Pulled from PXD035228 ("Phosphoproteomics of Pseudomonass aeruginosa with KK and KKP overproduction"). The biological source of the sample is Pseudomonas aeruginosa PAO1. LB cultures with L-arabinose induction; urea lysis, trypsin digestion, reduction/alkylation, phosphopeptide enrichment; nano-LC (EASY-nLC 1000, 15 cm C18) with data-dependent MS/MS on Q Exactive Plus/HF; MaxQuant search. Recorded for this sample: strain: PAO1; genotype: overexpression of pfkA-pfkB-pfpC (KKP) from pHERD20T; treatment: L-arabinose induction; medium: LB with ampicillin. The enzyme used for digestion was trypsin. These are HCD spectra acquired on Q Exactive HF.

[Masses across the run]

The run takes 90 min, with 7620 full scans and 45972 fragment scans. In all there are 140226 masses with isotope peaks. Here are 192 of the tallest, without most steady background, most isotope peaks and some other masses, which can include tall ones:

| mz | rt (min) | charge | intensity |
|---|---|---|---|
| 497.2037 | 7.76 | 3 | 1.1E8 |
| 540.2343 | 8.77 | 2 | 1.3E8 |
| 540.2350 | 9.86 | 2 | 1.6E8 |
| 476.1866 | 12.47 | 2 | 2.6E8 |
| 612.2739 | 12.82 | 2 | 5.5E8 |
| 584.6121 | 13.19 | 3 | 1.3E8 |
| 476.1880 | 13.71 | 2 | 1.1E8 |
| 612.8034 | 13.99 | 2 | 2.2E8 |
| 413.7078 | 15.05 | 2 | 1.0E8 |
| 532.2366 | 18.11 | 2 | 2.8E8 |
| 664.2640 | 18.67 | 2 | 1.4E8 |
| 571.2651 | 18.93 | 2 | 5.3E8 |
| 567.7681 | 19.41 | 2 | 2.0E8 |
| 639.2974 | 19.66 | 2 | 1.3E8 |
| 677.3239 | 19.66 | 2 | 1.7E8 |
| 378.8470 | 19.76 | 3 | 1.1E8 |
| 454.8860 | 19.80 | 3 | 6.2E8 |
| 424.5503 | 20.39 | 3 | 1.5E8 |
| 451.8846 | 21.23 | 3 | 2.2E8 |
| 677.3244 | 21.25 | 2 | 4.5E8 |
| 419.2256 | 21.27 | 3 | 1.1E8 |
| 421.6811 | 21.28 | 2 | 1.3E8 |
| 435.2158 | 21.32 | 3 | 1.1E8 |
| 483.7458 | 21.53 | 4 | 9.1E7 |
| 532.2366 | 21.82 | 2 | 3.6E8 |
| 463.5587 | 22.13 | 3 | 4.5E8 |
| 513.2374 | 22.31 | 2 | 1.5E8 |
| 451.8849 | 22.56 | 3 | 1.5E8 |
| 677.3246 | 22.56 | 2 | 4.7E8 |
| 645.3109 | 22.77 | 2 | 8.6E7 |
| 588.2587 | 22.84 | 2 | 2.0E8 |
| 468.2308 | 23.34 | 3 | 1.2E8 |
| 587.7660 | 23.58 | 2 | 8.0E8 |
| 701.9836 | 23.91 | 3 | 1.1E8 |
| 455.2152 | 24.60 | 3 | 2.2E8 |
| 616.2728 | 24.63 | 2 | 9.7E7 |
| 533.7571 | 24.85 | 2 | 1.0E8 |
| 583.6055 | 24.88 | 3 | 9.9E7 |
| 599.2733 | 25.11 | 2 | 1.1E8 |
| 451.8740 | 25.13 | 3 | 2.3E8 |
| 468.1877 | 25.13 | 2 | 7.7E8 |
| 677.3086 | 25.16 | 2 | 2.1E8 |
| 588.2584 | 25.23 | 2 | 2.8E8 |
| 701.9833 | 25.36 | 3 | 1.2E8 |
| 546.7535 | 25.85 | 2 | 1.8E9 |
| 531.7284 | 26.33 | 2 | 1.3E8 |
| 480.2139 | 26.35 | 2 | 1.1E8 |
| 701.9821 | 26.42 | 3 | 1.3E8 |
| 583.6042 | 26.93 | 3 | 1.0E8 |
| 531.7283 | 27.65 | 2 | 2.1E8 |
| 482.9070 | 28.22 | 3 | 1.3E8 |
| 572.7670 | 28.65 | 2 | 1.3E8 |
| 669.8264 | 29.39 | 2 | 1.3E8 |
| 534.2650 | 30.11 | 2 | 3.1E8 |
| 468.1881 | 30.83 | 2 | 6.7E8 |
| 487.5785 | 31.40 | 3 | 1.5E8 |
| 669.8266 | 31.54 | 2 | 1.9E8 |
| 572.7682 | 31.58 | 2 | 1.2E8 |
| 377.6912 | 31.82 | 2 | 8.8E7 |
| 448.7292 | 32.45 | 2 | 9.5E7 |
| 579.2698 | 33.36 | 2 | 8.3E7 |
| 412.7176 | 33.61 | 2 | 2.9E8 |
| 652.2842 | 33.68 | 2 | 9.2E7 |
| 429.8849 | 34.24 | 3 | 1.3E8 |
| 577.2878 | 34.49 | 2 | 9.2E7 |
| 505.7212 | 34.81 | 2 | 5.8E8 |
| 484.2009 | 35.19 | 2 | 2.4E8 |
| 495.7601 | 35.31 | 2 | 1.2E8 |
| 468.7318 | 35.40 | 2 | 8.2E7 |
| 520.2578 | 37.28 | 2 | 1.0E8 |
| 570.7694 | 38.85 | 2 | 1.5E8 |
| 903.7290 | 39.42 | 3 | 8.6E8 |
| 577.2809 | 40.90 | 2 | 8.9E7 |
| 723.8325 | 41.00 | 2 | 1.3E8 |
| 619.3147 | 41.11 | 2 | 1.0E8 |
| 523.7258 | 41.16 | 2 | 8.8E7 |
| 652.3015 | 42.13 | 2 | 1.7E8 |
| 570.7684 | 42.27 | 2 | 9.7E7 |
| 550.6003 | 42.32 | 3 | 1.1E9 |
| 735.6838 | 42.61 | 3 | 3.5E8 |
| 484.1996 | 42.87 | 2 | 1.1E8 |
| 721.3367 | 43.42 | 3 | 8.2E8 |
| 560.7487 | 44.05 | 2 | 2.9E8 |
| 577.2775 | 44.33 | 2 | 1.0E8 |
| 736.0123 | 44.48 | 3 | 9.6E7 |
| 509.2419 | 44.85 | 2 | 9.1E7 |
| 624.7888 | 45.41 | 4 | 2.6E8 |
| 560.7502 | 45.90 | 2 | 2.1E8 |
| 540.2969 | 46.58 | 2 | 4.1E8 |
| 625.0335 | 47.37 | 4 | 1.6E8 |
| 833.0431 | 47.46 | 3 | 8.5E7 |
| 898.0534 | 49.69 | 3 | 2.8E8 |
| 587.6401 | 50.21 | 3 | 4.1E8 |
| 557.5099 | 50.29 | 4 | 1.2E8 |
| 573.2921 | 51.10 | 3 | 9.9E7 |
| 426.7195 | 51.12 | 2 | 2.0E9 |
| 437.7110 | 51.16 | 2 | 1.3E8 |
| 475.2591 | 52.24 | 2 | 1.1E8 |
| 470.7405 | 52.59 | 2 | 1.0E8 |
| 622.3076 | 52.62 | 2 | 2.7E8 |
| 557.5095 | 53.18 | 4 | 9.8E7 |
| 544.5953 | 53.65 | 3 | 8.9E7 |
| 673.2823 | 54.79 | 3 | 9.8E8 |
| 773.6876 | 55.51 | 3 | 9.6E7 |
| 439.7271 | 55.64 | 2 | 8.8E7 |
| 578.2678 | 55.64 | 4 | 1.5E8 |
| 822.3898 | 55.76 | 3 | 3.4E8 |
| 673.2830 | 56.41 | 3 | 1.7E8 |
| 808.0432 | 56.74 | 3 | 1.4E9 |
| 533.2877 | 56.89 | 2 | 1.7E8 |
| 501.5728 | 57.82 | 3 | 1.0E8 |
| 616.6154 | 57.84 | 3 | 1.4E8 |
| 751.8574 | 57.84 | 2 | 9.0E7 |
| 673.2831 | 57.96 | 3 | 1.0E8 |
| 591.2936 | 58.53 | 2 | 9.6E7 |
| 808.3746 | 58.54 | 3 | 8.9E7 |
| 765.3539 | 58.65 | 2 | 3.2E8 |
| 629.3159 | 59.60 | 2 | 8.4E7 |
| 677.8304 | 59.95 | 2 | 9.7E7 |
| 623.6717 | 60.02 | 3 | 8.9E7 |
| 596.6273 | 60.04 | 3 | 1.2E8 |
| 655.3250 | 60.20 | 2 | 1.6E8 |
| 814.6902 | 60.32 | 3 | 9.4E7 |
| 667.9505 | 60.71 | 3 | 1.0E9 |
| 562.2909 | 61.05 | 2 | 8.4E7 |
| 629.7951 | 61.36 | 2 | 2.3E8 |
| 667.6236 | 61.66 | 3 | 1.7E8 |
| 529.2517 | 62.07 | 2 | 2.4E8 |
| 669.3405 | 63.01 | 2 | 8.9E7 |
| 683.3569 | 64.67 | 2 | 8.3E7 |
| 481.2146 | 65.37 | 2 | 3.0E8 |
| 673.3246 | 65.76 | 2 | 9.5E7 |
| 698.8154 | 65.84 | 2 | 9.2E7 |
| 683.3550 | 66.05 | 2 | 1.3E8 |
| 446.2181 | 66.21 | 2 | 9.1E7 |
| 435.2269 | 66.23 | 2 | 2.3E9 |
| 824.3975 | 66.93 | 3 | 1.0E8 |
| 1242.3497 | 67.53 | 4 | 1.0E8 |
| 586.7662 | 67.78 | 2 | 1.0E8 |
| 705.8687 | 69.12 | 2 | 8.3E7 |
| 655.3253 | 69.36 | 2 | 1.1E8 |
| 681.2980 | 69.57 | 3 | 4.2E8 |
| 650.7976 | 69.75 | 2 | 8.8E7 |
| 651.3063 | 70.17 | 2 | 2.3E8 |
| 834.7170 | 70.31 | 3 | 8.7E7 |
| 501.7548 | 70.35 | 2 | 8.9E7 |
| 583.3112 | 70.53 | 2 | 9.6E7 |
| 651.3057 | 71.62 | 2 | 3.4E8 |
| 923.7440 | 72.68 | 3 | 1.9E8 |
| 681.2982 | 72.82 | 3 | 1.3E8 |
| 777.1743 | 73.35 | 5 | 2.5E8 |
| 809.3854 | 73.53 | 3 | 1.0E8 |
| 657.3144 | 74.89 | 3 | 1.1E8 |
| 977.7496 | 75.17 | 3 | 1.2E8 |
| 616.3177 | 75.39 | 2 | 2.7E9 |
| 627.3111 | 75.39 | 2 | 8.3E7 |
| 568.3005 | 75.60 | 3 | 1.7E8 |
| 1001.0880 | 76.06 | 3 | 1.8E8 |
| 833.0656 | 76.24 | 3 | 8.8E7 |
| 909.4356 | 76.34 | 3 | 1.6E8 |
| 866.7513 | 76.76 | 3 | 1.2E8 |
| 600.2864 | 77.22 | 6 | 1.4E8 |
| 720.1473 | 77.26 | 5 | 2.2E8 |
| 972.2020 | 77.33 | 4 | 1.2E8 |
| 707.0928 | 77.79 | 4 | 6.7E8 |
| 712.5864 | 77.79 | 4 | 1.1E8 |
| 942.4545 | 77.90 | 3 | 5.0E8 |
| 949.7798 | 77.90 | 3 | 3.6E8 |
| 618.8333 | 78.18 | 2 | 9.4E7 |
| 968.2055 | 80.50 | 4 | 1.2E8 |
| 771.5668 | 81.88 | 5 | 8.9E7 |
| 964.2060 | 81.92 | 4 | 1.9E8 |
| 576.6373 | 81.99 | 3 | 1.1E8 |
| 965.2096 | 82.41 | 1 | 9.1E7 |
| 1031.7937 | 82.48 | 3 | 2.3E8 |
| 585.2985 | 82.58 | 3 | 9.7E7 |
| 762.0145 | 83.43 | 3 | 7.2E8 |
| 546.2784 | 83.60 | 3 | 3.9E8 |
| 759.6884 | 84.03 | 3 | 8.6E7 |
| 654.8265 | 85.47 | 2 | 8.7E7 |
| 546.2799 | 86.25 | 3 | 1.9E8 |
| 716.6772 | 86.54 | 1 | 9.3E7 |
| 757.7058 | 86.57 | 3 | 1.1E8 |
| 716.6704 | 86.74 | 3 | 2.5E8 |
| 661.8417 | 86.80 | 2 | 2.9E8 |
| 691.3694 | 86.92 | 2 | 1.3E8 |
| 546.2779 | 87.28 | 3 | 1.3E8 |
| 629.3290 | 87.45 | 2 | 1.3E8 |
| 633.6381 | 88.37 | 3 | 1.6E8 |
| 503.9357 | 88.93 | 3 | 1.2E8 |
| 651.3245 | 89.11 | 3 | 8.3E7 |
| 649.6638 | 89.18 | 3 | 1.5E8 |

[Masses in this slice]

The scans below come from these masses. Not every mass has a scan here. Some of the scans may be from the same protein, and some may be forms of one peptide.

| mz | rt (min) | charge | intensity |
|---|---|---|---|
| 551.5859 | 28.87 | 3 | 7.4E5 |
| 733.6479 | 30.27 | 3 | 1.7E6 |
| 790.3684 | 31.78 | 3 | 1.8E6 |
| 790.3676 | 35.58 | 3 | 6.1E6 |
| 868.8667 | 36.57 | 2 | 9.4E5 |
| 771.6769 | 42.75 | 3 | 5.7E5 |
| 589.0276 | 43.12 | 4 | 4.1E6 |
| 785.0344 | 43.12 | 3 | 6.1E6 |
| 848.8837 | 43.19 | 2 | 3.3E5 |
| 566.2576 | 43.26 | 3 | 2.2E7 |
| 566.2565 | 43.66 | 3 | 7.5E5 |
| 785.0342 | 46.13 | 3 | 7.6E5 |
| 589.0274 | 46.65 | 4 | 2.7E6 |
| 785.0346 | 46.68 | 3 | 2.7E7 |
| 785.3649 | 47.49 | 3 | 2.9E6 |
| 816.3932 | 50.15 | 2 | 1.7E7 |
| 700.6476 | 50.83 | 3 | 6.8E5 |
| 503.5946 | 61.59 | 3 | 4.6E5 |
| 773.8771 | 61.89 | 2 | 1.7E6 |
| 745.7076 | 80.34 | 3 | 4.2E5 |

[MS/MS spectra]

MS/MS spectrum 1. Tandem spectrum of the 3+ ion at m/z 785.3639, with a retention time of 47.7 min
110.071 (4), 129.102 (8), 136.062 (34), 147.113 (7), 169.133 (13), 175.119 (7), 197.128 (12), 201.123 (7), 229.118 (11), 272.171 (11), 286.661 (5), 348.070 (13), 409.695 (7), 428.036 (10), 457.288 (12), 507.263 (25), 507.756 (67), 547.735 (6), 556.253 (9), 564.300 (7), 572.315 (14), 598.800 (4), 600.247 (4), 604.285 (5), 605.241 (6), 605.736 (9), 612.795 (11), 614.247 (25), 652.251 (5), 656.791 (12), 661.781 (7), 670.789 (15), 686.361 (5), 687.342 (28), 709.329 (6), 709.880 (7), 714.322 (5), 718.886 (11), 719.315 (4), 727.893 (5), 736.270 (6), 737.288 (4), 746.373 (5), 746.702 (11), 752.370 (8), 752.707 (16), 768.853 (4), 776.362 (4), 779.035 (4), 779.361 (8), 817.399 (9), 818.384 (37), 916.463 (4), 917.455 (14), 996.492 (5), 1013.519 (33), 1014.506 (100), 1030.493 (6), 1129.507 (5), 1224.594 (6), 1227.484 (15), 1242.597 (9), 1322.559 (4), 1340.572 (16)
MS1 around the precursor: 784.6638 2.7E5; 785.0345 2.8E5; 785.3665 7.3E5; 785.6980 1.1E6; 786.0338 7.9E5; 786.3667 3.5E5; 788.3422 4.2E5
Matched peaks: 175.119 -> y(1)+, 272.171 -> y(2)+, 457.288 -> y(4)+, 572.315 -> y(5)+, 286.661 -> y(5)++, 687.342 -> y(6)+, 818.384 -> y(7)+, 409.695 -> y(7)++, 917.455 -> y(8)+, 1014.506 -> y(9)+, 507.756 -> y(9)++, 564.300 -> y(10)++, 229.118 -> b(2)+, 1227.484 -> b(12)+, 614.247 -> b(12)++, 1340.572 -> b(13)+, 670.789 -> b(13)++, 719.315 -> b(14)++, 768.853 -> b(15)++, 996.492 -> y(9)-H2O+, 1224.594 -> y(11)-NH3+, 1129.507 -> b(12)-H3PO4+, 605.241 -> b(12)-H2O++, 605.736 -> b(12)-NH3++, 1242.597 -> b(13)-H3PO4+, 1322.559 -> b(13)-H2O+, 661.781 -> b(13)-H2O++, 201.123 -> a(2)+, 752.707 -> prec-H3PO4+++, 779.361 -> prec-H2O+++, 169.133 -> int PV-CO, 197.128 -> int PV
Putative peptide: LDGT[Phospho]SDKTGTGNLPVMN[Deamidated]DGKPR [90%]

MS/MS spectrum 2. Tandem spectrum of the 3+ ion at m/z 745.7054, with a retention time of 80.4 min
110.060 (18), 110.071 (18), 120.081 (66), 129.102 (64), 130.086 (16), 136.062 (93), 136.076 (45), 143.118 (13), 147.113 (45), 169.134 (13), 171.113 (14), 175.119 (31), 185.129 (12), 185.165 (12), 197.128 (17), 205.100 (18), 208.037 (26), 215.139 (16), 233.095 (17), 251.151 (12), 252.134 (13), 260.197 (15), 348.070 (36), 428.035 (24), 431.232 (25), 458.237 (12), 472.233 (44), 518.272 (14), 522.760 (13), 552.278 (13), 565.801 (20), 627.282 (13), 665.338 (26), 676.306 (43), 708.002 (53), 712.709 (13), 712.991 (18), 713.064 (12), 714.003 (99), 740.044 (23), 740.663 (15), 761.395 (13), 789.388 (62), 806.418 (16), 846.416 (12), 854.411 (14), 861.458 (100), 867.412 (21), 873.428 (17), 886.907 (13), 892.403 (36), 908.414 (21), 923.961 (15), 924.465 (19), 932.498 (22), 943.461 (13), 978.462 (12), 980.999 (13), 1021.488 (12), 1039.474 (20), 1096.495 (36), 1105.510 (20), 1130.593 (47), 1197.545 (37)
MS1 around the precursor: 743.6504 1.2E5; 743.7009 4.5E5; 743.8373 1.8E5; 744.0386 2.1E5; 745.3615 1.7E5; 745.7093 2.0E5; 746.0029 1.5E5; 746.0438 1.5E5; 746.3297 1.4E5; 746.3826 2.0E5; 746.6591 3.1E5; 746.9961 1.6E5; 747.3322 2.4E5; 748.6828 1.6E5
Matched peaks: 175.119 -> y(1)+, 518.272 -> y(6)+, 665.338 -> y(7)+, 861.458 -> y(9)+, 431.232 -> y(9)++, 932.498 -> y(10)+, 1130.593 -> y(12)+, 565.801 -> y(12)++, 233.095 -> b(2)+, 846.416 -> b(7)+, 1105.510 -> b(9)+, 458.237 -> y(10)-NH3++, 205.100 -> a(2)+, 120.081 -> imm(F)
Putative peptide: TMLKWGEMQPTAPVFAAGGSR [90%]

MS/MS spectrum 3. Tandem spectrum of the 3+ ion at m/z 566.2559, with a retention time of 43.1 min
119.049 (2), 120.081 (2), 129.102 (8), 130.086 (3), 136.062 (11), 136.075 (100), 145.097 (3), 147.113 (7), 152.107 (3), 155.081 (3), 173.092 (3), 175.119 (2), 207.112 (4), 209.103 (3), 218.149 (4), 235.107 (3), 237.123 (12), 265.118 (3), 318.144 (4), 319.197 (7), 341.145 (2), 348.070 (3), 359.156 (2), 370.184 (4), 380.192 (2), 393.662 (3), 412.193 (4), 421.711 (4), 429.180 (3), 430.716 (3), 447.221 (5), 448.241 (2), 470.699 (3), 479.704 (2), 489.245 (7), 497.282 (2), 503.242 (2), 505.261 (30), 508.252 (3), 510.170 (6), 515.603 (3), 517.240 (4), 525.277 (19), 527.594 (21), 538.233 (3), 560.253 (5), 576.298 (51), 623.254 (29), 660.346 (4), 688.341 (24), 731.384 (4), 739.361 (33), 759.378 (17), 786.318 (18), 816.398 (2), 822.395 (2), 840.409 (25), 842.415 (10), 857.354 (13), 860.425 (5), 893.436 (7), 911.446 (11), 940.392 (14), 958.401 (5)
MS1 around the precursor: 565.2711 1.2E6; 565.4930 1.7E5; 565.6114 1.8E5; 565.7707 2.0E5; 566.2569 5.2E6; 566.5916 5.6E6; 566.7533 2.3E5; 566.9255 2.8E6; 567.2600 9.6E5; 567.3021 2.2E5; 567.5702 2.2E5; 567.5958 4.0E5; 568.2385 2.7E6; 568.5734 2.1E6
Matched peaks: 147.113 -> y(1)+, 218.149 -> y(2)+, 319.197 -> y(3)+, 448.241 -> y(4)+, 505.261 -> y(5)+, 576.298 -> y(6)+, 739.361 -> y(7)+, 370.184 -> y(7)++, 840.409 -> y(8)+, 911.446 -> y(9)+, 510.170 -> b(4)+, 623.254 -> b(5)+, 786.318 -> b(6)+, 393.662 -> b(6)++, 857.354 -> b(7)+, 429.180 -> b(7)++, 958.401 -> b(8)+, 479.704 -> b(8)++, 129.102 -> y(1)-H2O+, 130.086 -> y(1)-NH3+, 822.395 -> y(8)-H2O+, 893.436 -> y(9)-H2O+, 447.221 -> y(9)-H2O++, 412.193 -> b(4)-H3PO4+, 525.277 -> b(5)-H3PO4+, 688.341 -> b(6)-H3PO4+, 759.378 -> b(7)-H3PO4+, 380.192 -> b(7)-H3PO4++, 860.425 -> b(8)-H3PO4+, 940.392 -> b(8)-H2O+, 430.716 -> b(8)-H3PO4++, 470.699 -> b(8)-H2O++, 560.253 -> prec-H2O+++, 145.097 -> int AT-CO, 155.081 -> int AT-H2O, 173.092 -> int AT, 207.112 -> int YA-CO, 235.107 -> int YA, 237.123 -> int TY-CO, 265.118 -> int TY, 359.156 -> int AGET, 136.075 -> imm(Y)
Putative peptide: S[Phospho]RGELYATYAGETAK [99%]

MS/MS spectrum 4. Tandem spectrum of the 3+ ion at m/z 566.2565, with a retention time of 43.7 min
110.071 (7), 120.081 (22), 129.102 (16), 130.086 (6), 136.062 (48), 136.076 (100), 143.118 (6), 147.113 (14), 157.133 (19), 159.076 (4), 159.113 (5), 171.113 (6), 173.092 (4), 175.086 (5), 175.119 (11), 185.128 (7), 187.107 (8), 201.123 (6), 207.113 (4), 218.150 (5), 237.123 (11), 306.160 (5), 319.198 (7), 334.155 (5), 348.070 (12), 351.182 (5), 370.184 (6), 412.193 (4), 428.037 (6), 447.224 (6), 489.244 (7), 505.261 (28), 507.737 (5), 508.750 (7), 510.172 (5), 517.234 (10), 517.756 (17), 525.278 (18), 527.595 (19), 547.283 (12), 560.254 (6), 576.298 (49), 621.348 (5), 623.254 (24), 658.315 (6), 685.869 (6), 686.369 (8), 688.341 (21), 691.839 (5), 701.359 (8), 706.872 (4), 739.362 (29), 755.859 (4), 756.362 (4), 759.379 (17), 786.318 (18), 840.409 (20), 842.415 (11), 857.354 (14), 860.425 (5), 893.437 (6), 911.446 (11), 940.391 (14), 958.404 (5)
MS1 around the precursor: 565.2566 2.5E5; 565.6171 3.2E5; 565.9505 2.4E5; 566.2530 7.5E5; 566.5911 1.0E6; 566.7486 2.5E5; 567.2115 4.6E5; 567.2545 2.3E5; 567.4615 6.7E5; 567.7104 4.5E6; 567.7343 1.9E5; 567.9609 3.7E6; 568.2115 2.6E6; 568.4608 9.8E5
The same precursor as scan 3. Recurring here: that scan's y(2)+, y(3)+, y(5)+, y(6)+, y(7)+, y(7)++, y(8)+ and y(9)+.
Matched peaks: 147.113 -> y(1)+, 218.150 -> y(2)+, 319.198 -> y(3)+, 505.261 -> y(5)+, 576.298 -> y(6)+, 739.362 -> y(7)+, 370.184 -> y(7)++, 840.409 -> y(8)+, 911.446 -> y(9)+, 510.172 -> b(4)+, 623.254 -> b(5)+, 786.318 -> b(6)+, 857.354 -> b(7)+, 958.404 -> b(8)+, 129.102 -> y(1)-H2O+, 130.086 -> y(1)-NH3+, 201.123 -> y(2)-NH3+, 893.437 -> y(9)-H2O+, 447.224 -> y(9)-H2O++, 412.193 -> b(4)-H3PO4+, 525.278 -> b(5)-H3PO4+, 688.341 -> b(6)-H3PO4+, 759.379 -> b(7)-H3PO4+, 860.425 -> b(8)-H3PO4+, 940.391 -> b(8)-H2O+, 560.254 -> prec-H2O+++, 173.092 -> int AT, 136.076 -> imm(Y)
Putative peptide: S[Phospho]RGELYATYAGETAK [99%]

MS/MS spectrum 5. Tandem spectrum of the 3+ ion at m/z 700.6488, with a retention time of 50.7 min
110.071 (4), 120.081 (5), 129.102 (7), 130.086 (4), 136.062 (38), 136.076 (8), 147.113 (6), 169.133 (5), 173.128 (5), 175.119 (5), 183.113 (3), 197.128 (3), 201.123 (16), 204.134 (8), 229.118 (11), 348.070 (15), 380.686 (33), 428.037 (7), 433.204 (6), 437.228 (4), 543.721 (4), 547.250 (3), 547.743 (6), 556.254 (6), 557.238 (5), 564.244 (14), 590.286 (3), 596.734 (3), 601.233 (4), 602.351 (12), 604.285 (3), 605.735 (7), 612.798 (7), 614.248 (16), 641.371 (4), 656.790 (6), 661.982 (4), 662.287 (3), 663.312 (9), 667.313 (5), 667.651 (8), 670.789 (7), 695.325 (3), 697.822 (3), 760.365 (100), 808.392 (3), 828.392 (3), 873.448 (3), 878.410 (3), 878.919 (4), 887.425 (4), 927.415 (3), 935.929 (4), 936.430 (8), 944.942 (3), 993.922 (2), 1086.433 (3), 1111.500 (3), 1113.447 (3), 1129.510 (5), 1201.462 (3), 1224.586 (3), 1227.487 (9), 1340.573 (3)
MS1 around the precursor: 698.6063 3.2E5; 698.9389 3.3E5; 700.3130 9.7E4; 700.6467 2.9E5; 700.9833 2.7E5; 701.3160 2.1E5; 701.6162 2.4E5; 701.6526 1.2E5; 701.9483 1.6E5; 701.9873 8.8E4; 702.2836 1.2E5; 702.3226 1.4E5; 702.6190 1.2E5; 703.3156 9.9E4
Matched peaks: 147.113 -> y(1)+, 204.134 -> y(2)+, 433.204 -> y(4)+, 564.244 -> y(5)+, 663.312 -> y(6)+, 760.365 -> y(7)+, 380.686 -> y(7)++, 873.448 -> y(8)+, 437.228 -> y(8)++, 993.922 -> y(19)++, 229.118 -> b(2)+, 1113.447 -> b(11)+, 1227.487 -> b(12)+, 614.248 -> b(12)++, 1340.573 -> b(13)+, 670.789 -> b(13)++, 129.102 -> y(1)-H2O+, 130.086 -> y(1)-NH3+, 808.392 -> y(16)-H3PO4++, 887.425 -> y(18)-H3PO4++, 927.415 -> y(18)-H2O++, 944.942 -> y(19)-H3PO4++, 1129.510 -> b(12)-H3PO4+, 605.735 -> b(12)-NH3++, 201.123 -> a(2)+, 169.133 -> int PV-CO, 197.128 -> int PV, 557.238 -> int PVMND
Putative peptide: LDGTSDKTGT[Phospho]GNLPVMNDGK [50%] / LDGTSDKT[Phospho]GTGNLPVMNDGK [25%] / LDGTS[Phospho]DKTGTGNLPVMNDGK [20%]
Positional isomers that this scan does not fully resolve.

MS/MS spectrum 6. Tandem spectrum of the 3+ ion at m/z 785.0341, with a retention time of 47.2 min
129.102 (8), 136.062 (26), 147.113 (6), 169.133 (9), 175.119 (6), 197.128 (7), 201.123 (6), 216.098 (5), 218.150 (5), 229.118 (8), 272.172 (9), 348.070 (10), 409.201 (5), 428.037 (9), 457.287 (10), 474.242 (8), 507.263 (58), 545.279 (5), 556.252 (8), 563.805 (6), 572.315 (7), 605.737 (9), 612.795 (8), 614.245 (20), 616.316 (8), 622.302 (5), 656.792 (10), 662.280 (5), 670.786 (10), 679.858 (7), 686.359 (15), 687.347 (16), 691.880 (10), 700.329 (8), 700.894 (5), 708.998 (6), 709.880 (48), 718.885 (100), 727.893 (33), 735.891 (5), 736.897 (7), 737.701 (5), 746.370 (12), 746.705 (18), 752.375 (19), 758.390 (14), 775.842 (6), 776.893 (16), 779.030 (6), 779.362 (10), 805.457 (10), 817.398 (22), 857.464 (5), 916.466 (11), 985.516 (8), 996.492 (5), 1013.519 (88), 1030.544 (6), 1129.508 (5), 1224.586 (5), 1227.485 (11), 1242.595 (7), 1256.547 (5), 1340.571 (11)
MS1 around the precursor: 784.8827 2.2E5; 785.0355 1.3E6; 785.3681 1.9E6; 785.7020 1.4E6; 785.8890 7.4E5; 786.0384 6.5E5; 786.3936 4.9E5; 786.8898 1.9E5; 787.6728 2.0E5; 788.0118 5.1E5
Matched peaks: 175.119 -> y(1)+, 272.172 -> y(2)+, 457.287 -> y(4)+, 572.315 -> y(5)+, 686.359 -> y(6)+, 817.398 -> y(7)+, 409.201 -> y(7)++, 916.466 -> y(8)+, 1013.519 -> y(9)+, 507.263 -> y(9)++, 563.805 -> y(10)++, 708.998 -> y(20)+++, 229.118 -> b(2)+, 1227.485 -> b(12)+, 614.245 -> b(12)++, 1340.571 -> b(13)+, 670.786 -> b(13)++, 996.492 -> y(9)-NH3+, 1129.508 -> b(12)-H3PO4+, 605.737 -> b(12)-NH3++, 1242.595 -> b(13)-H3PO4+, 662.280 -> b(13)-NH3++, 201.123 -> a(2)+, 752.375 -> prec-H3PO4+++, 779.030 -> prec-H2O+++, 779.362 -> prec-NH3+++, 169.133 -> int PV-CO, 197.128 -> int PV, 216.098 -> int GTG
Putative peptide: LDGTSDKT[Phospho]GTGNLPVMNDGKPR [25%] / LDGTS[Phospho]DKTGTGNLPVMNDGKPR [25%] / LDGT[Phospho]SDKTGTGNLPVMNDGKPR [20%] / LDGTSDKTGT[Phospho]GNLPVMNDGKPR [20%]
Positional isomers that this scan does not fully resolve.

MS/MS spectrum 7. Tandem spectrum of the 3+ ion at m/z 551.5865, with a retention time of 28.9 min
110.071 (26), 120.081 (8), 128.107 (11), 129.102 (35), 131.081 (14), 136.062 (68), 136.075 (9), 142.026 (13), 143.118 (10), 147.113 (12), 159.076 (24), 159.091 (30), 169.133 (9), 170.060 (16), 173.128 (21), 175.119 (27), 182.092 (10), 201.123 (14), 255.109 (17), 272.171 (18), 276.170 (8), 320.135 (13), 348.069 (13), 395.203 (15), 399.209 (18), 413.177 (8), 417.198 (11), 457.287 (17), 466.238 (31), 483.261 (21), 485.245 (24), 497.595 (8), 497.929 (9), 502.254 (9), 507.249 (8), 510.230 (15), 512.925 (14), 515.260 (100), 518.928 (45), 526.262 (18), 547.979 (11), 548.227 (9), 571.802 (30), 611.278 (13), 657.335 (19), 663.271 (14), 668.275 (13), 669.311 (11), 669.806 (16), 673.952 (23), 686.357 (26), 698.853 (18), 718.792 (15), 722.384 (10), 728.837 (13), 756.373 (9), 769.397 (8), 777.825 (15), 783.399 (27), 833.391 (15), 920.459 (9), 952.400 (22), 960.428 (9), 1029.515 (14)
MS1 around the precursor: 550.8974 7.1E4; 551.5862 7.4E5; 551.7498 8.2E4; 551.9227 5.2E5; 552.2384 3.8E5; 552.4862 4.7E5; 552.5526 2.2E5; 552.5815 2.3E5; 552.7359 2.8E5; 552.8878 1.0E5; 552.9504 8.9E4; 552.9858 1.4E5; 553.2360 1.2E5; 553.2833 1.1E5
Compared with scan 1, this peptide measures about 701.33 Da lighter. Recurring here: scan 1's y(1)+, y(2)+ and y(4)+.
Matched peaks: 175.119 -> y(1)+, 272.171 -> y(2)+, 457.287 -> y(4)+, 686.357 -> y(6)+, 833.391 -> y(7)+, 417.198 -> y(7)++, 1029.515 -> y(9)+, 515.260 -> y(9)++, 571.802 -> y(10)++, 657.335 -> y(12)++, 159.076 -> b(2)+, 769.397 -> y(7)-CH4SO+, 483.261 -> y(9)-CH4SO++, 698.853 -> y(13)-H3PO4++, 413.177 -> b(5)-H3PO4+, 526.262 -> b(6)-H3PO4+, 722.384 -> b(8)-H3PO4+, 131.081 -> a(2)+, 518.928 -> prec-H3PO4+++
Putative peptide: TGT[Phospho]GNLPVM[Oxidation]NDGKPR [95%] / T[Phospho]GTGNLPVM[Oxidation]NDGKPR [5%]
Positional isomers that this scan does not fully resolve.

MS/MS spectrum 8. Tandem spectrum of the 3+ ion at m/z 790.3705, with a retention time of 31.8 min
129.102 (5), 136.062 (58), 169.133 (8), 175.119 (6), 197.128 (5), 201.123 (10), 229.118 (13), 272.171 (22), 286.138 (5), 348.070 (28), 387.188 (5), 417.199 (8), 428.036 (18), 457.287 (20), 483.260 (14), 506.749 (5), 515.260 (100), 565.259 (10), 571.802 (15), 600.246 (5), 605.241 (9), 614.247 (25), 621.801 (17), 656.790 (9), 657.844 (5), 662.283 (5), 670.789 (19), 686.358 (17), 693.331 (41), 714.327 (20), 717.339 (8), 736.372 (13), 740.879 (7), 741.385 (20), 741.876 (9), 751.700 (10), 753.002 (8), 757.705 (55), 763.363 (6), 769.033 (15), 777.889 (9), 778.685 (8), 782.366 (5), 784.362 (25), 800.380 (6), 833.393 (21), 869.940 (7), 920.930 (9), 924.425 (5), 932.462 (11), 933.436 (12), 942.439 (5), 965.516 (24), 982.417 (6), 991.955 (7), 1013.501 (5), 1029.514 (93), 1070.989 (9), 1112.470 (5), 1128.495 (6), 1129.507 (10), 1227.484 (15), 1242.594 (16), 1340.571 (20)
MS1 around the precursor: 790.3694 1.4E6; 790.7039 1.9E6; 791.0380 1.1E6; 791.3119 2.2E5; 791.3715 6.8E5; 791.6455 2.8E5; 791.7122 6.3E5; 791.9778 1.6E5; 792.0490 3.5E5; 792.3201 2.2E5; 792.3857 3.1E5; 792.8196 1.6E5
Relative to scan 7, the neutral mass is about 716.35 Da heavier. The peaks in common include that scan's y(2)+, y(4)+, y(6)+, y(7)+, y(7)++, y(9)+, y(9)++ and y(10)++.
Matched peaks: 175.119 -> y(1)+, 272.171 -> y(2)+, 457.287 -> y(4)+, 686.358 -> y(6)+, 833.393 -> y(7)+, 417.199 -> y(7)++, 932.462 -> y(8)+, 1029.514 -> y(9)+, 515.260 -> y(9)++, 571.802 -> y(10)++, 736.372 -> y(14)++, 991.955 -> y(18)++, 1070.989 -> y(20)++, 714.327 -> y(20)+++, 1128.495 -> y(21)++, 229.118 -> b(2)+, 286.138 -> b(3)+, 387.188 -> b(4)+, 717.339 -> b(7)+, 1227.484 -> b(12)+, 614.247 -> b(12)++, 1340.571 -> b(13)+, 670.789 -> b(13)++, 965.516 -> y(9)-CH4SO+, 483.260 -> y(9)-CH4SO++, 506.749 -> y(9)-NH3++, 777.889 -> y(15)-H3PO4++, 800.380 -> b(8)-H3PO4+, 1129.507 -> b(12)-H3PO4+, 565.259 -> b(12)-H3PO4++, 605.241 -> b(12)-H2O++, 1242.594 -> b(13)-H3PO4+, 621.801 -> b(13)-H3PO4++, 201.123 -> a(2)+, 757.705 -> prec-H3PO4+++, 769.033 -> prec-CH4SO+++, 784.362 -> prec-H2O+++, 169.133 -> int PV-CO, 197.128 -> int PV
Putative peptide: LDGTSDKT[Phospho]GTGNLPVM[Oxidation]NDGKPR [80%] / LDGTSDKTGT[Phospho]GNLPVM[Oxidation]NDGKPR [15%]
Positional isomers that this scan does not fully resolve.

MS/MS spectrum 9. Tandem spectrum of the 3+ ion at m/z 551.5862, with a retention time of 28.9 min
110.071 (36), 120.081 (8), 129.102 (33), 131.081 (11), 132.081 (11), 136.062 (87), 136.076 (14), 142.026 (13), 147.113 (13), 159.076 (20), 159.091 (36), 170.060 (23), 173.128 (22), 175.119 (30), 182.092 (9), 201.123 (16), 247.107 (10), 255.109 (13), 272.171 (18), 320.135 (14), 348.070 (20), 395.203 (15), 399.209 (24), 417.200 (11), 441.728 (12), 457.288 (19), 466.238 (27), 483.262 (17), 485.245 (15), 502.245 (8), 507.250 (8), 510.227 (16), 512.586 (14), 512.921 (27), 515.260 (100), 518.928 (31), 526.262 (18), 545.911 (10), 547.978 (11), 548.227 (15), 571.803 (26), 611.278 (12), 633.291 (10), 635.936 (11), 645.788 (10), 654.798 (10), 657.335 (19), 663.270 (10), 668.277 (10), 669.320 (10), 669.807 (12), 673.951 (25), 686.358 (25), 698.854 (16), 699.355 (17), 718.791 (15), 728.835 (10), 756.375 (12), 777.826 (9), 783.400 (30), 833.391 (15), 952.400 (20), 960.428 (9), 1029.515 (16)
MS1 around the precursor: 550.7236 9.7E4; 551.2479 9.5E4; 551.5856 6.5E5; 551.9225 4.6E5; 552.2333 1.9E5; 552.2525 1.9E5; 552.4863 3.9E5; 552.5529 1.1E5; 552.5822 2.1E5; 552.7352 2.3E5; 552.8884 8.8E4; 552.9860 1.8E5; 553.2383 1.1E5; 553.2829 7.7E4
Same precursor as scan 7 and at about the same time. Recurring here: that scan's y(4)+, y(6)+, y(7)+, y(7)++, y(9)+, y(9)++, y(10)++ and y(12)++.
Matched peaks: 175.119 -> y(1)+, 272.171 -> y(2)+, 457.288 -> y(4)+, 686.358 -> y(6)+, 833.391 -> y(7)+, 417.200 -> y(7)++, 1029.515 -> y(9)+, 515.260 -> y(9)++, 571.803 -> y(10)++, 657.335 -> y(12)++, 159.076 -> b(2)+, 483.262 -> y(9)-CH4SO++, 698.854 -> y(13)-H3PO4++, 526.262 -> b(6)-H3PO4+, 131.081 -> a(2)+, 518.928 -> prec-H3PO4+++, 545.911 -> prec-NH3+++, 699.355 -> y(13)-H3PO4++ isotope
Putative peptide: TGT[Phospho]GNLPVM[Oxidation]NDGKPR [95%]

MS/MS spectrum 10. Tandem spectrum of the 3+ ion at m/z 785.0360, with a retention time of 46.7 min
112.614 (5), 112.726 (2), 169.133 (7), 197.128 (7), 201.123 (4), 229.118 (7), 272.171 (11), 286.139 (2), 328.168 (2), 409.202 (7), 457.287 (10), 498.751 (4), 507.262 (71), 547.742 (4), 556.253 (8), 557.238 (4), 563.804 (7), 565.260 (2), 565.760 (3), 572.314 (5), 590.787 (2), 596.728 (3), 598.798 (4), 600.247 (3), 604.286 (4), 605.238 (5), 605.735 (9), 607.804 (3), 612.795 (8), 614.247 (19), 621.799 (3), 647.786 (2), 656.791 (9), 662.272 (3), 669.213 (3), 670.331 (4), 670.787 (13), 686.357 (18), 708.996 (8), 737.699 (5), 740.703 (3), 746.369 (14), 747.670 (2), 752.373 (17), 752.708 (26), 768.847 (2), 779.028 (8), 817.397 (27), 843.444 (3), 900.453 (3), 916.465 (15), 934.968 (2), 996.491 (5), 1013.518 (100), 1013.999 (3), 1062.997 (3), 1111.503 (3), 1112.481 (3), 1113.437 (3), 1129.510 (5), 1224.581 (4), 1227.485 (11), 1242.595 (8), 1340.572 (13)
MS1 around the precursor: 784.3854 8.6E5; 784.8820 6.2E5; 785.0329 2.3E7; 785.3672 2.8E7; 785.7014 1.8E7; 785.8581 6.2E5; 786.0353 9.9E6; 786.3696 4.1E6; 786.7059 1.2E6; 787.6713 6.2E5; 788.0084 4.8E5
Against scan 1, the neutral mass is about 0.98 Da lighter. Recurring here: scan 1's b(12)+, b(12)++, b(13)+, b(13)++, b(15)++, y(2)+, y(4)+ and y(5)+. Moved by the same mass, divided by the ion's charge: that scan's y(6)+ to 686.357, y(7)+ to 817.397, y(7)++ to 409.202, y(8)+ to 916.465, y(9)+ to 1013.518.
Matched peaks: 272.171 -> y(2)+, 457.287 -> y(4)+, 572.314 -> y(5)+, 686.357 -> y(6)+, 817.397 -> y(7)+, 409.202 -> y(7)++, 916.465 -> y(8)+, 1013.518 -> y(9)+, 507.262 -> y(9)++, 563.804 -> y(10)++, 900.453 -> y(17)++, 1062.997 -> y(20)++, 708.996 -> y(20)+++, 229.118 -> b(2)+, 286.139 -> b(3)+, 669.213 -> b(6)+, 1113.437 -> b(11)+, 1227.485 -> b(12)+, 614.247 -> b(12)++, 1340.572 -> b(13)+, 670.787 -> b(13)++, 768.847 -> b(15)++, 996.491 -> y(9)-NH3+, 498.751 -> y(9)-NH3++, 934.968 -> y(18)-H3PO4++, 1013.999 -> y(20)-H3PO4++, 1111.503 -> y(21)-H2O++, 1129.510 -> b(12)-H3PO4+, 565.260 -> b(12)-H3PO4++, 605.238 -> b(12)-H2O++, 605.735 -> b(12)-NH3++, 1242.595 -> b(13)-H3PO4+, 621.799 -> b(13)-H3PO4++, 662.272 -> b(13)-NH3++, 670.331 -> b(14)-H3PO4++, 201.123 -> a(2)+, 752.373 -> prec-H3PO4+++, 779.028 -> prec-H2O+++, 169.133 -> int PV-CO, 197.128 -> int PV, 328.168 -> int PVM, 557.238 -> int PVMND, 565.760 -> b(12)-H3PO4++ isotope, 752.708 -> prec-H3PO4+++ isotope
Putative peptide: LDGTS[Phospho]DKTGTGNLPVMNDGKPR [85%] / LDGT[Phospho]SDKTGTGNLPVMNDGKPR [5%]
Positional isomers that this scan does not fully resolve.

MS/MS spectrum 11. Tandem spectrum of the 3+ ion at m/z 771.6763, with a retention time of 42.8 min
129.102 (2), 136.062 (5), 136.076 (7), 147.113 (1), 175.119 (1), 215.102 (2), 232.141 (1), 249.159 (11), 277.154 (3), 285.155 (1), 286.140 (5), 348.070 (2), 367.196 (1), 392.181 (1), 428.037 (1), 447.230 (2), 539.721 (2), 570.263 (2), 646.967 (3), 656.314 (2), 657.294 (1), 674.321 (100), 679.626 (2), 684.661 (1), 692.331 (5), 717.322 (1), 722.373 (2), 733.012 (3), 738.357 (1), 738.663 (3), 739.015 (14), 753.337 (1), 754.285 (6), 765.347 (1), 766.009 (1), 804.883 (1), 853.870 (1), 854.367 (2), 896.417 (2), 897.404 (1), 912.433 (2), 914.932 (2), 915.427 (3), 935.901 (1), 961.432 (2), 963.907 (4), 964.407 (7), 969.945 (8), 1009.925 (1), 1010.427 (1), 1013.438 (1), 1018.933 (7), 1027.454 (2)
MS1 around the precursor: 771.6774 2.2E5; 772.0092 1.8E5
Matched peaks: 147.113 -> y(1)+, 367.196 -> y(3)+, 896.417 -> y(8)+, 1027.454 -> y(9)+, 961.432 -> y(17)++, 1018.933 -> y(18)++, 679.626 -> y(18)+++, 717.322 -> y(19)+++, 277.154 -> b(2)+, 392.181 -> b(3)+, 692.331 -> b(6)+, 129.102 -> y(1)-H2O+, 1010.427 -> y(9)-NH3+, 912.433 -> y(17)-H3PO4++, 969.945 -> y(18)-H3PO4++, 1009.925 -> y(18)-H2O++, 674.321 -> b(6)-H2O+, 249.159 -> a(2)+, 739.015 -> prec-H3PO4+++, 766.009 -> prec-NH3+++, 286.140 -> int IN[Deamidated]G, 136.076 -> imm(Y)
Putative peptide: YIN[Deamidated]GKDIDGT[Phospho]KMSDNNVGYK [75%]

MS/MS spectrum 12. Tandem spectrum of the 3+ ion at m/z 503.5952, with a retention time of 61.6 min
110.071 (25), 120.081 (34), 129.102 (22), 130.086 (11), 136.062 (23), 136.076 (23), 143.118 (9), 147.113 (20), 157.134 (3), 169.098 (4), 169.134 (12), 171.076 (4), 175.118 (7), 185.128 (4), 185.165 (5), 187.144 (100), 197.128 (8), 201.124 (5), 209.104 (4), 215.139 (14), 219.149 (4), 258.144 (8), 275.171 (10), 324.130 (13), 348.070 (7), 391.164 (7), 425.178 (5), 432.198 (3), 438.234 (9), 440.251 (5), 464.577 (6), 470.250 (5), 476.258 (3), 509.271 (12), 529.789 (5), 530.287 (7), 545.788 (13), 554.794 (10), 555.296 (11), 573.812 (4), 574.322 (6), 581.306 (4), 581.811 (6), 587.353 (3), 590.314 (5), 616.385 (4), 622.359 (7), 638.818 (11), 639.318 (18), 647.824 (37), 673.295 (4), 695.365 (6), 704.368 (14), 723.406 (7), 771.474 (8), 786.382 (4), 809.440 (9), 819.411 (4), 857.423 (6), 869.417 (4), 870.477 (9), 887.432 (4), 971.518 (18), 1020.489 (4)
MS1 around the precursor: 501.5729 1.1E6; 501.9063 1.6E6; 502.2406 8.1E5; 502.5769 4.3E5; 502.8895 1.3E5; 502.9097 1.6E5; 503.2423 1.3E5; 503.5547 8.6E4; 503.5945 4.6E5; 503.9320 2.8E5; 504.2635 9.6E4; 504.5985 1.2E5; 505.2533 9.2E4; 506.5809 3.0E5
Matched peaks: 147.113 -> y(1)+, 275.171 -> y(2)+, 438.234 -> y(3)+, 509.271 -> y(4)+, 622.359 -> y(5)+, 723.406 -> y(6)+, 870.477 -> y(7)+, 971.518 -> y(8)+, 554.794 -> y(9)++, 590.314 -> y(10)++, 647.824 -> y(11)++, 704.368 -> y(12)++, 215.139 -> b(2)+, 639.318 -> b(6)+, 786.382 -> b(7)+, 887.432 -> b(8)+, 129.102 -> y(1)-H2O+, 130.086 -> y(1)-NH3+, 258.144 -> y(2)-NH3+, 545.788 -> y(9)-H2O++, 581.306 -> y(10)-H2O++, 638.818 -> y(11)-H2O++, 695.365 -> y(12)-H2O++, 197.128 -> b(2)-H2O+, 869.417 -> b(8)-H2O+, 187.144 -> a(2)+, 157.134 -> int LA-CO, 185.128 -> int LA, 209.104 -> int AH, 324.130 -> int DAH, 425.178 -> int DAHT, 110.071 -> imm(H), 120.081 -> imm(F), 136.076 -> imm(Y), 555.296 -> y(9)++ isotope, 581.811 -> y(10)-H2O++ isotope
Putative peptide: TLDAHTFTLAYQK [99%]

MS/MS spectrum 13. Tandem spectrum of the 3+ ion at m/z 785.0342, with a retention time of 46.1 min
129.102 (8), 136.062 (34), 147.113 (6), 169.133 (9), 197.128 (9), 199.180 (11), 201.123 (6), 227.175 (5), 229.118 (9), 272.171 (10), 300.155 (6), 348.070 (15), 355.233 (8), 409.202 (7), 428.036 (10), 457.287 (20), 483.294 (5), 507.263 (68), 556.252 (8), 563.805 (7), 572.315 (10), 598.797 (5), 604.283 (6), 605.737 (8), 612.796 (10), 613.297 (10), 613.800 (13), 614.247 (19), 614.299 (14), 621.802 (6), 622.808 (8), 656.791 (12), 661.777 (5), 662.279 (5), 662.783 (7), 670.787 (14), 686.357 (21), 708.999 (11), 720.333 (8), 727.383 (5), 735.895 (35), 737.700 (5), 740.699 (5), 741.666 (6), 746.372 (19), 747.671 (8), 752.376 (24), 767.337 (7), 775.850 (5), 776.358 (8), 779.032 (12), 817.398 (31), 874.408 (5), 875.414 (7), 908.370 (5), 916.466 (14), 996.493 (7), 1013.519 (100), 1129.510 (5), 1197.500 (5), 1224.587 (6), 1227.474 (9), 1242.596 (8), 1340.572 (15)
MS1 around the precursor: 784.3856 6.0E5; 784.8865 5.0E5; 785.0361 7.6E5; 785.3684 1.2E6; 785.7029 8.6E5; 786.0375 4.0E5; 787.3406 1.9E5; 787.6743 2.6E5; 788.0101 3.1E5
Matched peaks: 272.171 -> y(2)+, 457.287 -> y(4)+, 572.315 -> y(5)+, 686.357 -> y(6)+, 817.398 -> y(7)+, 409.202 -> y(7)++, 916.466 -> y(8)+, 1013.519 -> y(9)+, 507.263 -> y(9)++, 563.805 -> y(10)++, 708.999 -> y(20)+++, 229.118 -> b(2)+, 875.414 -> b(9)+, 614.247 -> b(12)++, 1340.572 -> b(13)+, 670.787 -> b(13)++, 996.493 -> y(9)-NH3+, 874.408 -> y(16)-NH3++, 1129.510 -> b(12)-H3PO4+, 605.737 -> b(12)-NH3++, 1242.596 -> b(13)-H3PO4+, 621.802 -> b(13)-H3PO4++, 662.279 -> b(13)-NH3++, 201.123 -> a(2)+, 752.376 -> prec-H3PO4+++, 779.032 -> prec-H2O+++, 169.133 -> int PV-CO, 197.128 -> int PV, 662.783 -> b(13)-NH3++ isotope
Putative peptide: LDGTSDKTGT[Phospho]GNLPVMNDGKPR [45%] / LDGTSDKT[Phospho]GTGNLPVMNDGKPR [15%] / LDGTS[Phospho]DKTGTGNLPVMNDGKPR [15%] / LDGT[Phospho]SDKTGTGNLPVMNDGKPR [15%]
Positional isomers that this scan does not fully resolve.

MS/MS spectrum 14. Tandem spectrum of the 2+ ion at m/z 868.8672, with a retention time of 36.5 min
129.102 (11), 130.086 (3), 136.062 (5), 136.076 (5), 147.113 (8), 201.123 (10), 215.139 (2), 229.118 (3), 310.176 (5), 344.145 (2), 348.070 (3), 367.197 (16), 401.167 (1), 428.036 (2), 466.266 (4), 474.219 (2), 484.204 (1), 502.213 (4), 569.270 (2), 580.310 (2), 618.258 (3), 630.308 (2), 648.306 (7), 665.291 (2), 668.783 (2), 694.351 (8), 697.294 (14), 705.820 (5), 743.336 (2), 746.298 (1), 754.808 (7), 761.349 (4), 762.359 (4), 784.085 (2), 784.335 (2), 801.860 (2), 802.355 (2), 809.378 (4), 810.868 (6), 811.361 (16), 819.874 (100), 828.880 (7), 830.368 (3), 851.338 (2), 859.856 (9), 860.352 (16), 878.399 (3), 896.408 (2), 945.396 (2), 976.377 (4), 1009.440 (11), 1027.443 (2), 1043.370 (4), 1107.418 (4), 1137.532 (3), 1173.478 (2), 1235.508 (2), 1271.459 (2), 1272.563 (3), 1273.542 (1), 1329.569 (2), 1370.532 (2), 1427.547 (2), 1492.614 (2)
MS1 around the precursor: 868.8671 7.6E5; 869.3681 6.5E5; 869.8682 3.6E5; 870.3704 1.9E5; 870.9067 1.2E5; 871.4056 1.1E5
Matched peaks: 147.113 -> y(1)+, 310.176 -> y(2)+, 367.197 -> y(3)+, 466.266 -> y(4)+, 580.310 -> y(5)+, 694.351 -> y(6)+, 809.378 -> y(7)+, 976.377 -> y(8)+, 1107.418 -> y(9)+, 1235.508 -> y(10)+, 618.258 -> y(10)++, 668.783 -> y(11)++, 697.294 -> y(12)++, 754.808 -> y(13)++, 229.118 -> b(2)+, 344.145 -> b(3)+, 401.167 -> b(4)+, 502.213 -> b(5)+, 630.308 -> b(6)+, 761.349 -> b(7)+, 1043.370 -> b(9)+, 1271.459 -> b(11)+, 1370.532 -> b(12)+, 1427.547 -> b(13)+, 129.102 -> y(1)-H2O+, 130.086 -> y(1)-NH3+, 878.399 -> y(8)-H3PO4+, 1009.440 -> y(9)-H3PO4+, 1137.532 -> y(10)-H3PO4+, 569.270 -> y(10)-H3PO4++, 648.306 -> y(12)-H3PO4++, 705.820 -> y(13)-H3PO4++, 746.298 -> y(13)-NH3++, 762.359 -> y(14)-H3PO4++, 484.204 -> b(5)-H2O+, 743.336 -> b(7)-H2O+, 830.368 -> b(8)-H3PO4+, 945.396 -> b(9)-H3PO4+, 1173.478 -> b(11)-H3PO4+, 1329.569 -> b(13)-H3PO4+, 665.291 -> b(13)-H3PO4++, 201.123 -> a(2)+, 474.219 -> a(5)+, 819.874 -> prec-H3PO4++, 859.856 -> prec-H2O++, 860.352 -> prec-NH3++, 136.076 -> imm(Y)
Putative peptide: DIDGTKMS[Phospho]DNNVGYK [99%]

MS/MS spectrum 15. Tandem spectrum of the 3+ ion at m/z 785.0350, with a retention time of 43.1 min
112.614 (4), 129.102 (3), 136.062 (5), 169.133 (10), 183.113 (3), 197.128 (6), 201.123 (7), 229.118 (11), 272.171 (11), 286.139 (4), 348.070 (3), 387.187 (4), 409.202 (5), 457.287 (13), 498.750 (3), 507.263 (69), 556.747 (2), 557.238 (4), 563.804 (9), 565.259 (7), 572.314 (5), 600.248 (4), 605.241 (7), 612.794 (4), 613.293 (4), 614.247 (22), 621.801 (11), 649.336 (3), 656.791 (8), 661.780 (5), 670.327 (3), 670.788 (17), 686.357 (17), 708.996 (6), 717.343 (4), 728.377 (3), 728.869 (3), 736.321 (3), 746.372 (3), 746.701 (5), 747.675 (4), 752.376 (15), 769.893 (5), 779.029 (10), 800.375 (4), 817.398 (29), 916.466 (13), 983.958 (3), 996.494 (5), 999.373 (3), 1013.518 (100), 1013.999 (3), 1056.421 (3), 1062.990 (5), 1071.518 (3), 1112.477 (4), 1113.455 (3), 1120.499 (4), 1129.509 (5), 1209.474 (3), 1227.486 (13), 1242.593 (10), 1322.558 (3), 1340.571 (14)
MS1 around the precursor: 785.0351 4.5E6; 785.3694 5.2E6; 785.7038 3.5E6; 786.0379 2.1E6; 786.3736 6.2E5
The same precursor as scan 10, but 4 min earlier. A modification may sit on another residue here, which would move the fragments between the two sites. Recurring here: that scan's y(7)+, y(7)++, y(8)+, y(9)+, y(9)++, y(10)++, y(20)++ and y(20)+++.
Matched peaks: 272.171 -> y(2)+, 457.287 -> y(4)+, 572.314 -> y(5)+, 686.357 -> y(6)+, 817.398 -> y(7)+, 409.202 -> y(7)++, 916.466 -> y(8)+, 1013.518 -> y(9)+, 507.263 -> y(9)++, 563.804 -> y(10)++, 649.336 -> y(12)++, 728.377 -> y(14)++, 983.958 -> y(18)++, 1062.990 -> y(20)++, 708.996 -> y(20)+++, 1120.499 -> y(21)++, 229.118 -> b(2)+, 286.139 -> b(3)+, 387.187 -> b(4)+, 717.343 -> b(7)+, 1056.421 -> b(10)+, 1227.486 -> b(12)+, 614.247 -> b(12)++, 1340.571 -> b(13)+, 670.788 -> b(13)++, 996.494 -> y(9)-NH3+, 498.750 -> y(9)-NH3++, 769.893 -> y(15)-H3PO4++, 1013.999 -> y(20)-H3PO4++, 1071.518 -> y(21)-H3PO4++, 800.375 -> b(8)-H3PO4+, 1129.509 -> b(12)-H3PO4+, 1209.474 -> b(12)-H2O+, 565.259 -> b(12)-H3PO4++, 605.241 -> b(12)-H2O++, 1242.593 -> b(13)-H3PO4+, 1322.558 -> b(13)-H2O+, 621.801 -> b(13)-H3PO4++, 661.780 -> b(13)-H2O++, 670.327 -> b(14)-H3PO4++, 201.123 -> a(2)+, 752.376 -> prec-H3PO4+++, 779.029 -> prec-H2O+++, 169.133 -> int PV-CO, 197.128 -> int PV, 557.238 -> int PVMND
Putative peptide: LDGTSDKT[Phospho]GTGNLPVMNDGKPR [85%] / LDGTSDKTGT[Phospho]GNLPVMNDGKPR [10%]
Positional isomers that this scan does not fully resolve.

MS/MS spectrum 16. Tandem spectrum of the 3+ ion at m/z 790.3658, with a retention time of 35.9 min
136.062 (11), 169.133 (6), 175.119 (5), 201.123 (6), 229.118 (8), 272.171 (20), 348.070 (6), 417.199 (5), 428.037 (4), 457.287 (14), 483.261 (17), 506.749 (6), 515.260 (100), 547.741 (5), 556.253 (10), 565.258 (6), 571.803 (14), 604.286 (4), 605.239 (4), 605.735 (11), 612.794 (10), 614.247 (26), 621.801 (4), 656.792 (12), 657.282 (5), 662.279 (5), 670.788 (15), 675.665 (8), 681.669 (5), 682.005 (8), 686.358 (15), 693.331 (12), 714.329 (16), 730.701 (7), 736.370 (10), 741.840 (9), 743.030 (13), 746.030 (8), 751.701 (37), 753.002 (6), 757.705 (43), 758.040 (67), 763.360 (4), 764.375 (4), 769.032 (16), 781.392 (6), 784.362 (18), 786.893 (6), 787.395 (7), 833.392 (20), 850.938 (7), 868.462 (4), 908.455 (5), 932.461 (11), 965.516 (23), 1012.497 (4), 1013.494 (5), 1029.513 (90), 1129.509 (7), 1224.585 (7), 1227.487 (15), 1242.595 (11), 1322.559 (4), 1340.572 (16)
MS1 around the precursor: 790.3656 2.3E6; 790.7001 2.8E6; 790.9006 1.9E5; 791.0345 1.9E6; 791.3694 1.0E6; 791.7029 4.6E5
Matched peaks: 175.119 -> y(1)+, 272.171 -> y(2)+, 457.287 -> y(4)+, 686.358 -> y(6)+, 833.392 -> y(7)+, 417.199 -> y(7)++, 932.461 -> y(8)+, 1029.513 -> y(9)+, 515.260 -> y(9)++, 571.803 -> y(10)++, 736.370 -> y(14)++, 786.893 -> y(15)++, 850.938 -> y(16)++, 908.455 -> y(17)++, 714.329 -> y(20)+++, 229.118 -> b(2)+, 1227.487 -> b(12)+, 614.247 -> b(12)++, 1340.572 -> b(13)+, 670.788 -> b(13)++, 868.462 -> y(8)-CH4SO+, 965.516 -> y(9)-CH4SO+, 483.261 -> y(9)-CH4SO++, 506.749 -> y(9)-NH3++, 1129.509 -> b(12)-H3PO4+, 565.258 -> b(12)-H3PO4++, 605.239 -> b(12)-H2O++, 605.735 -> b(12)-NH3++, 1242.595 -> b(13)-H3PO4+, 1322.559 -> b(13)-H2O+, 621.801 -> b(13)-H3PO4++, 662.279 -> b(13)-NH3++, 201.123 -> a(2)+, 757.705 -> prec-H3PO4+++, 769.032 -> prec-CH4SO+++, 784.362 -> prec-H2O+++, 758.040 -> prec-H3PO4+++ isotope, 787.395 -> y(15)++ isotope
Putative peptide: LDGT[Phospho]SDKTGTGNLPVM[Oxidation]NDGKPR [50%] / LDGTS[Phospho]DKTGTGNLPVM[Oxidation]NDGKPR [50%]
Positional isomers that this scan does not fully resolve.

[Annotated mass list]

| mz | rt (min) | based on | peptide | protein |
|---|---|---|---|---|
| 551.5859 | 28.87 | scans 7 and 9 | TGT[Phospho]GNLPVM[Oxidation]NDGKPR | oprD |
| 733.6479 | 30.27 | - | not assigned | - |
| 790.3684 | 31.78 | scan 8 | LDGTSDKT[Phospho]GTGNLPVM[Oxidation]NDGKPR (site uncertain) | oprD |
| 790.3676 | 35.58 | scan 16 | LDGT[Phospho]SDKTGTGNLPVM[Oxidation]NDGKPR (site uncertain) | oprD |
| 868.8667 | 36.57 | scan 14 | DIDGTKMS[Phospho]DNNVGYK | oprD |
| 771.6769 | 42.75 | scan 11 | YIN[Deamidated]GKDIDGT[Phospho]KMSDNNVGYK (uncertain) | oprD, if the peptide is right |
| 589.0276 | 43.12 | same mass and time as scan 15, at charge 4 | LDGTSDKT[Phospho]GTGNLPVMNDGKPR (site uncertain) | oprD |
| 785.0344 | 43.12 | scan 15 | LDGTSDKT[Phospho]GTGNLPVMNDGKPR (site uncertain) | oprD |
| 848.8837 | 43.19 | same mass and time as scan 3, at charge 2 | S[Phospho]RGELYATYAGETAK | oprD |
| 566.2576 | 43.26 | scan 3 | S[Phospho]RGELYATYAGETAK | oprD |
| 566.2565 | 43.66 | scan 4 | S[Phospho]RGELYATYAGETAK | oprD |
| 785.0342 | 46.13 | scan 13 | LDGTSDKTGT[Phospho]GNLPVMNDGKPR (site uncertain) | oprD |
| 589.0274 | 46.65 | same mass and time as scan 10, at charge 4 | LDGTS[Phospho]DKTGTGNLPVMNDGKPR (site uncertain) | oprD |
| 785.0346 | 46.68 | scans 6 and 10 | LDGTS[Phospho]DKTGTGNLPVMNDGKPR (site uncertain) | oprD |
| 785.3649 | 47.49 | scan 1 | LDGT[Phospho]SDKTGTGNLPVMN[Deamidated]DGKPR | oprD |
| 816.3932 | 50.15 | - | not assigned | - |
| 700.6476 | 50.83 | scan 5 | LDGTSDKTGT[Phospho]GNLPVMNDGK (site uncertain) | oprD |
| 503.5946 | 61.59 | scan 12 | TLDAHTFTLAYQK | oprD |
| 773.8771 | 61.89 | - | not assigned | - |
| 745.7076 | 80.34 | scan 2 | TMLKWGEMQPTAPVFAAGGSR | oprD |

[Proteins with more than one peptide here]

- Scans 1, 2, 3, 4, 5, 6, 7, 8, 9, 10, 12, 13, 14, 15 and 16: 7 peptides of Porin D (oprD, P32722). These scans cover residues 96-117, 134-154, 191-205, 284-296 and 366-380 of its 443 residues. Scan 11 may belong here too.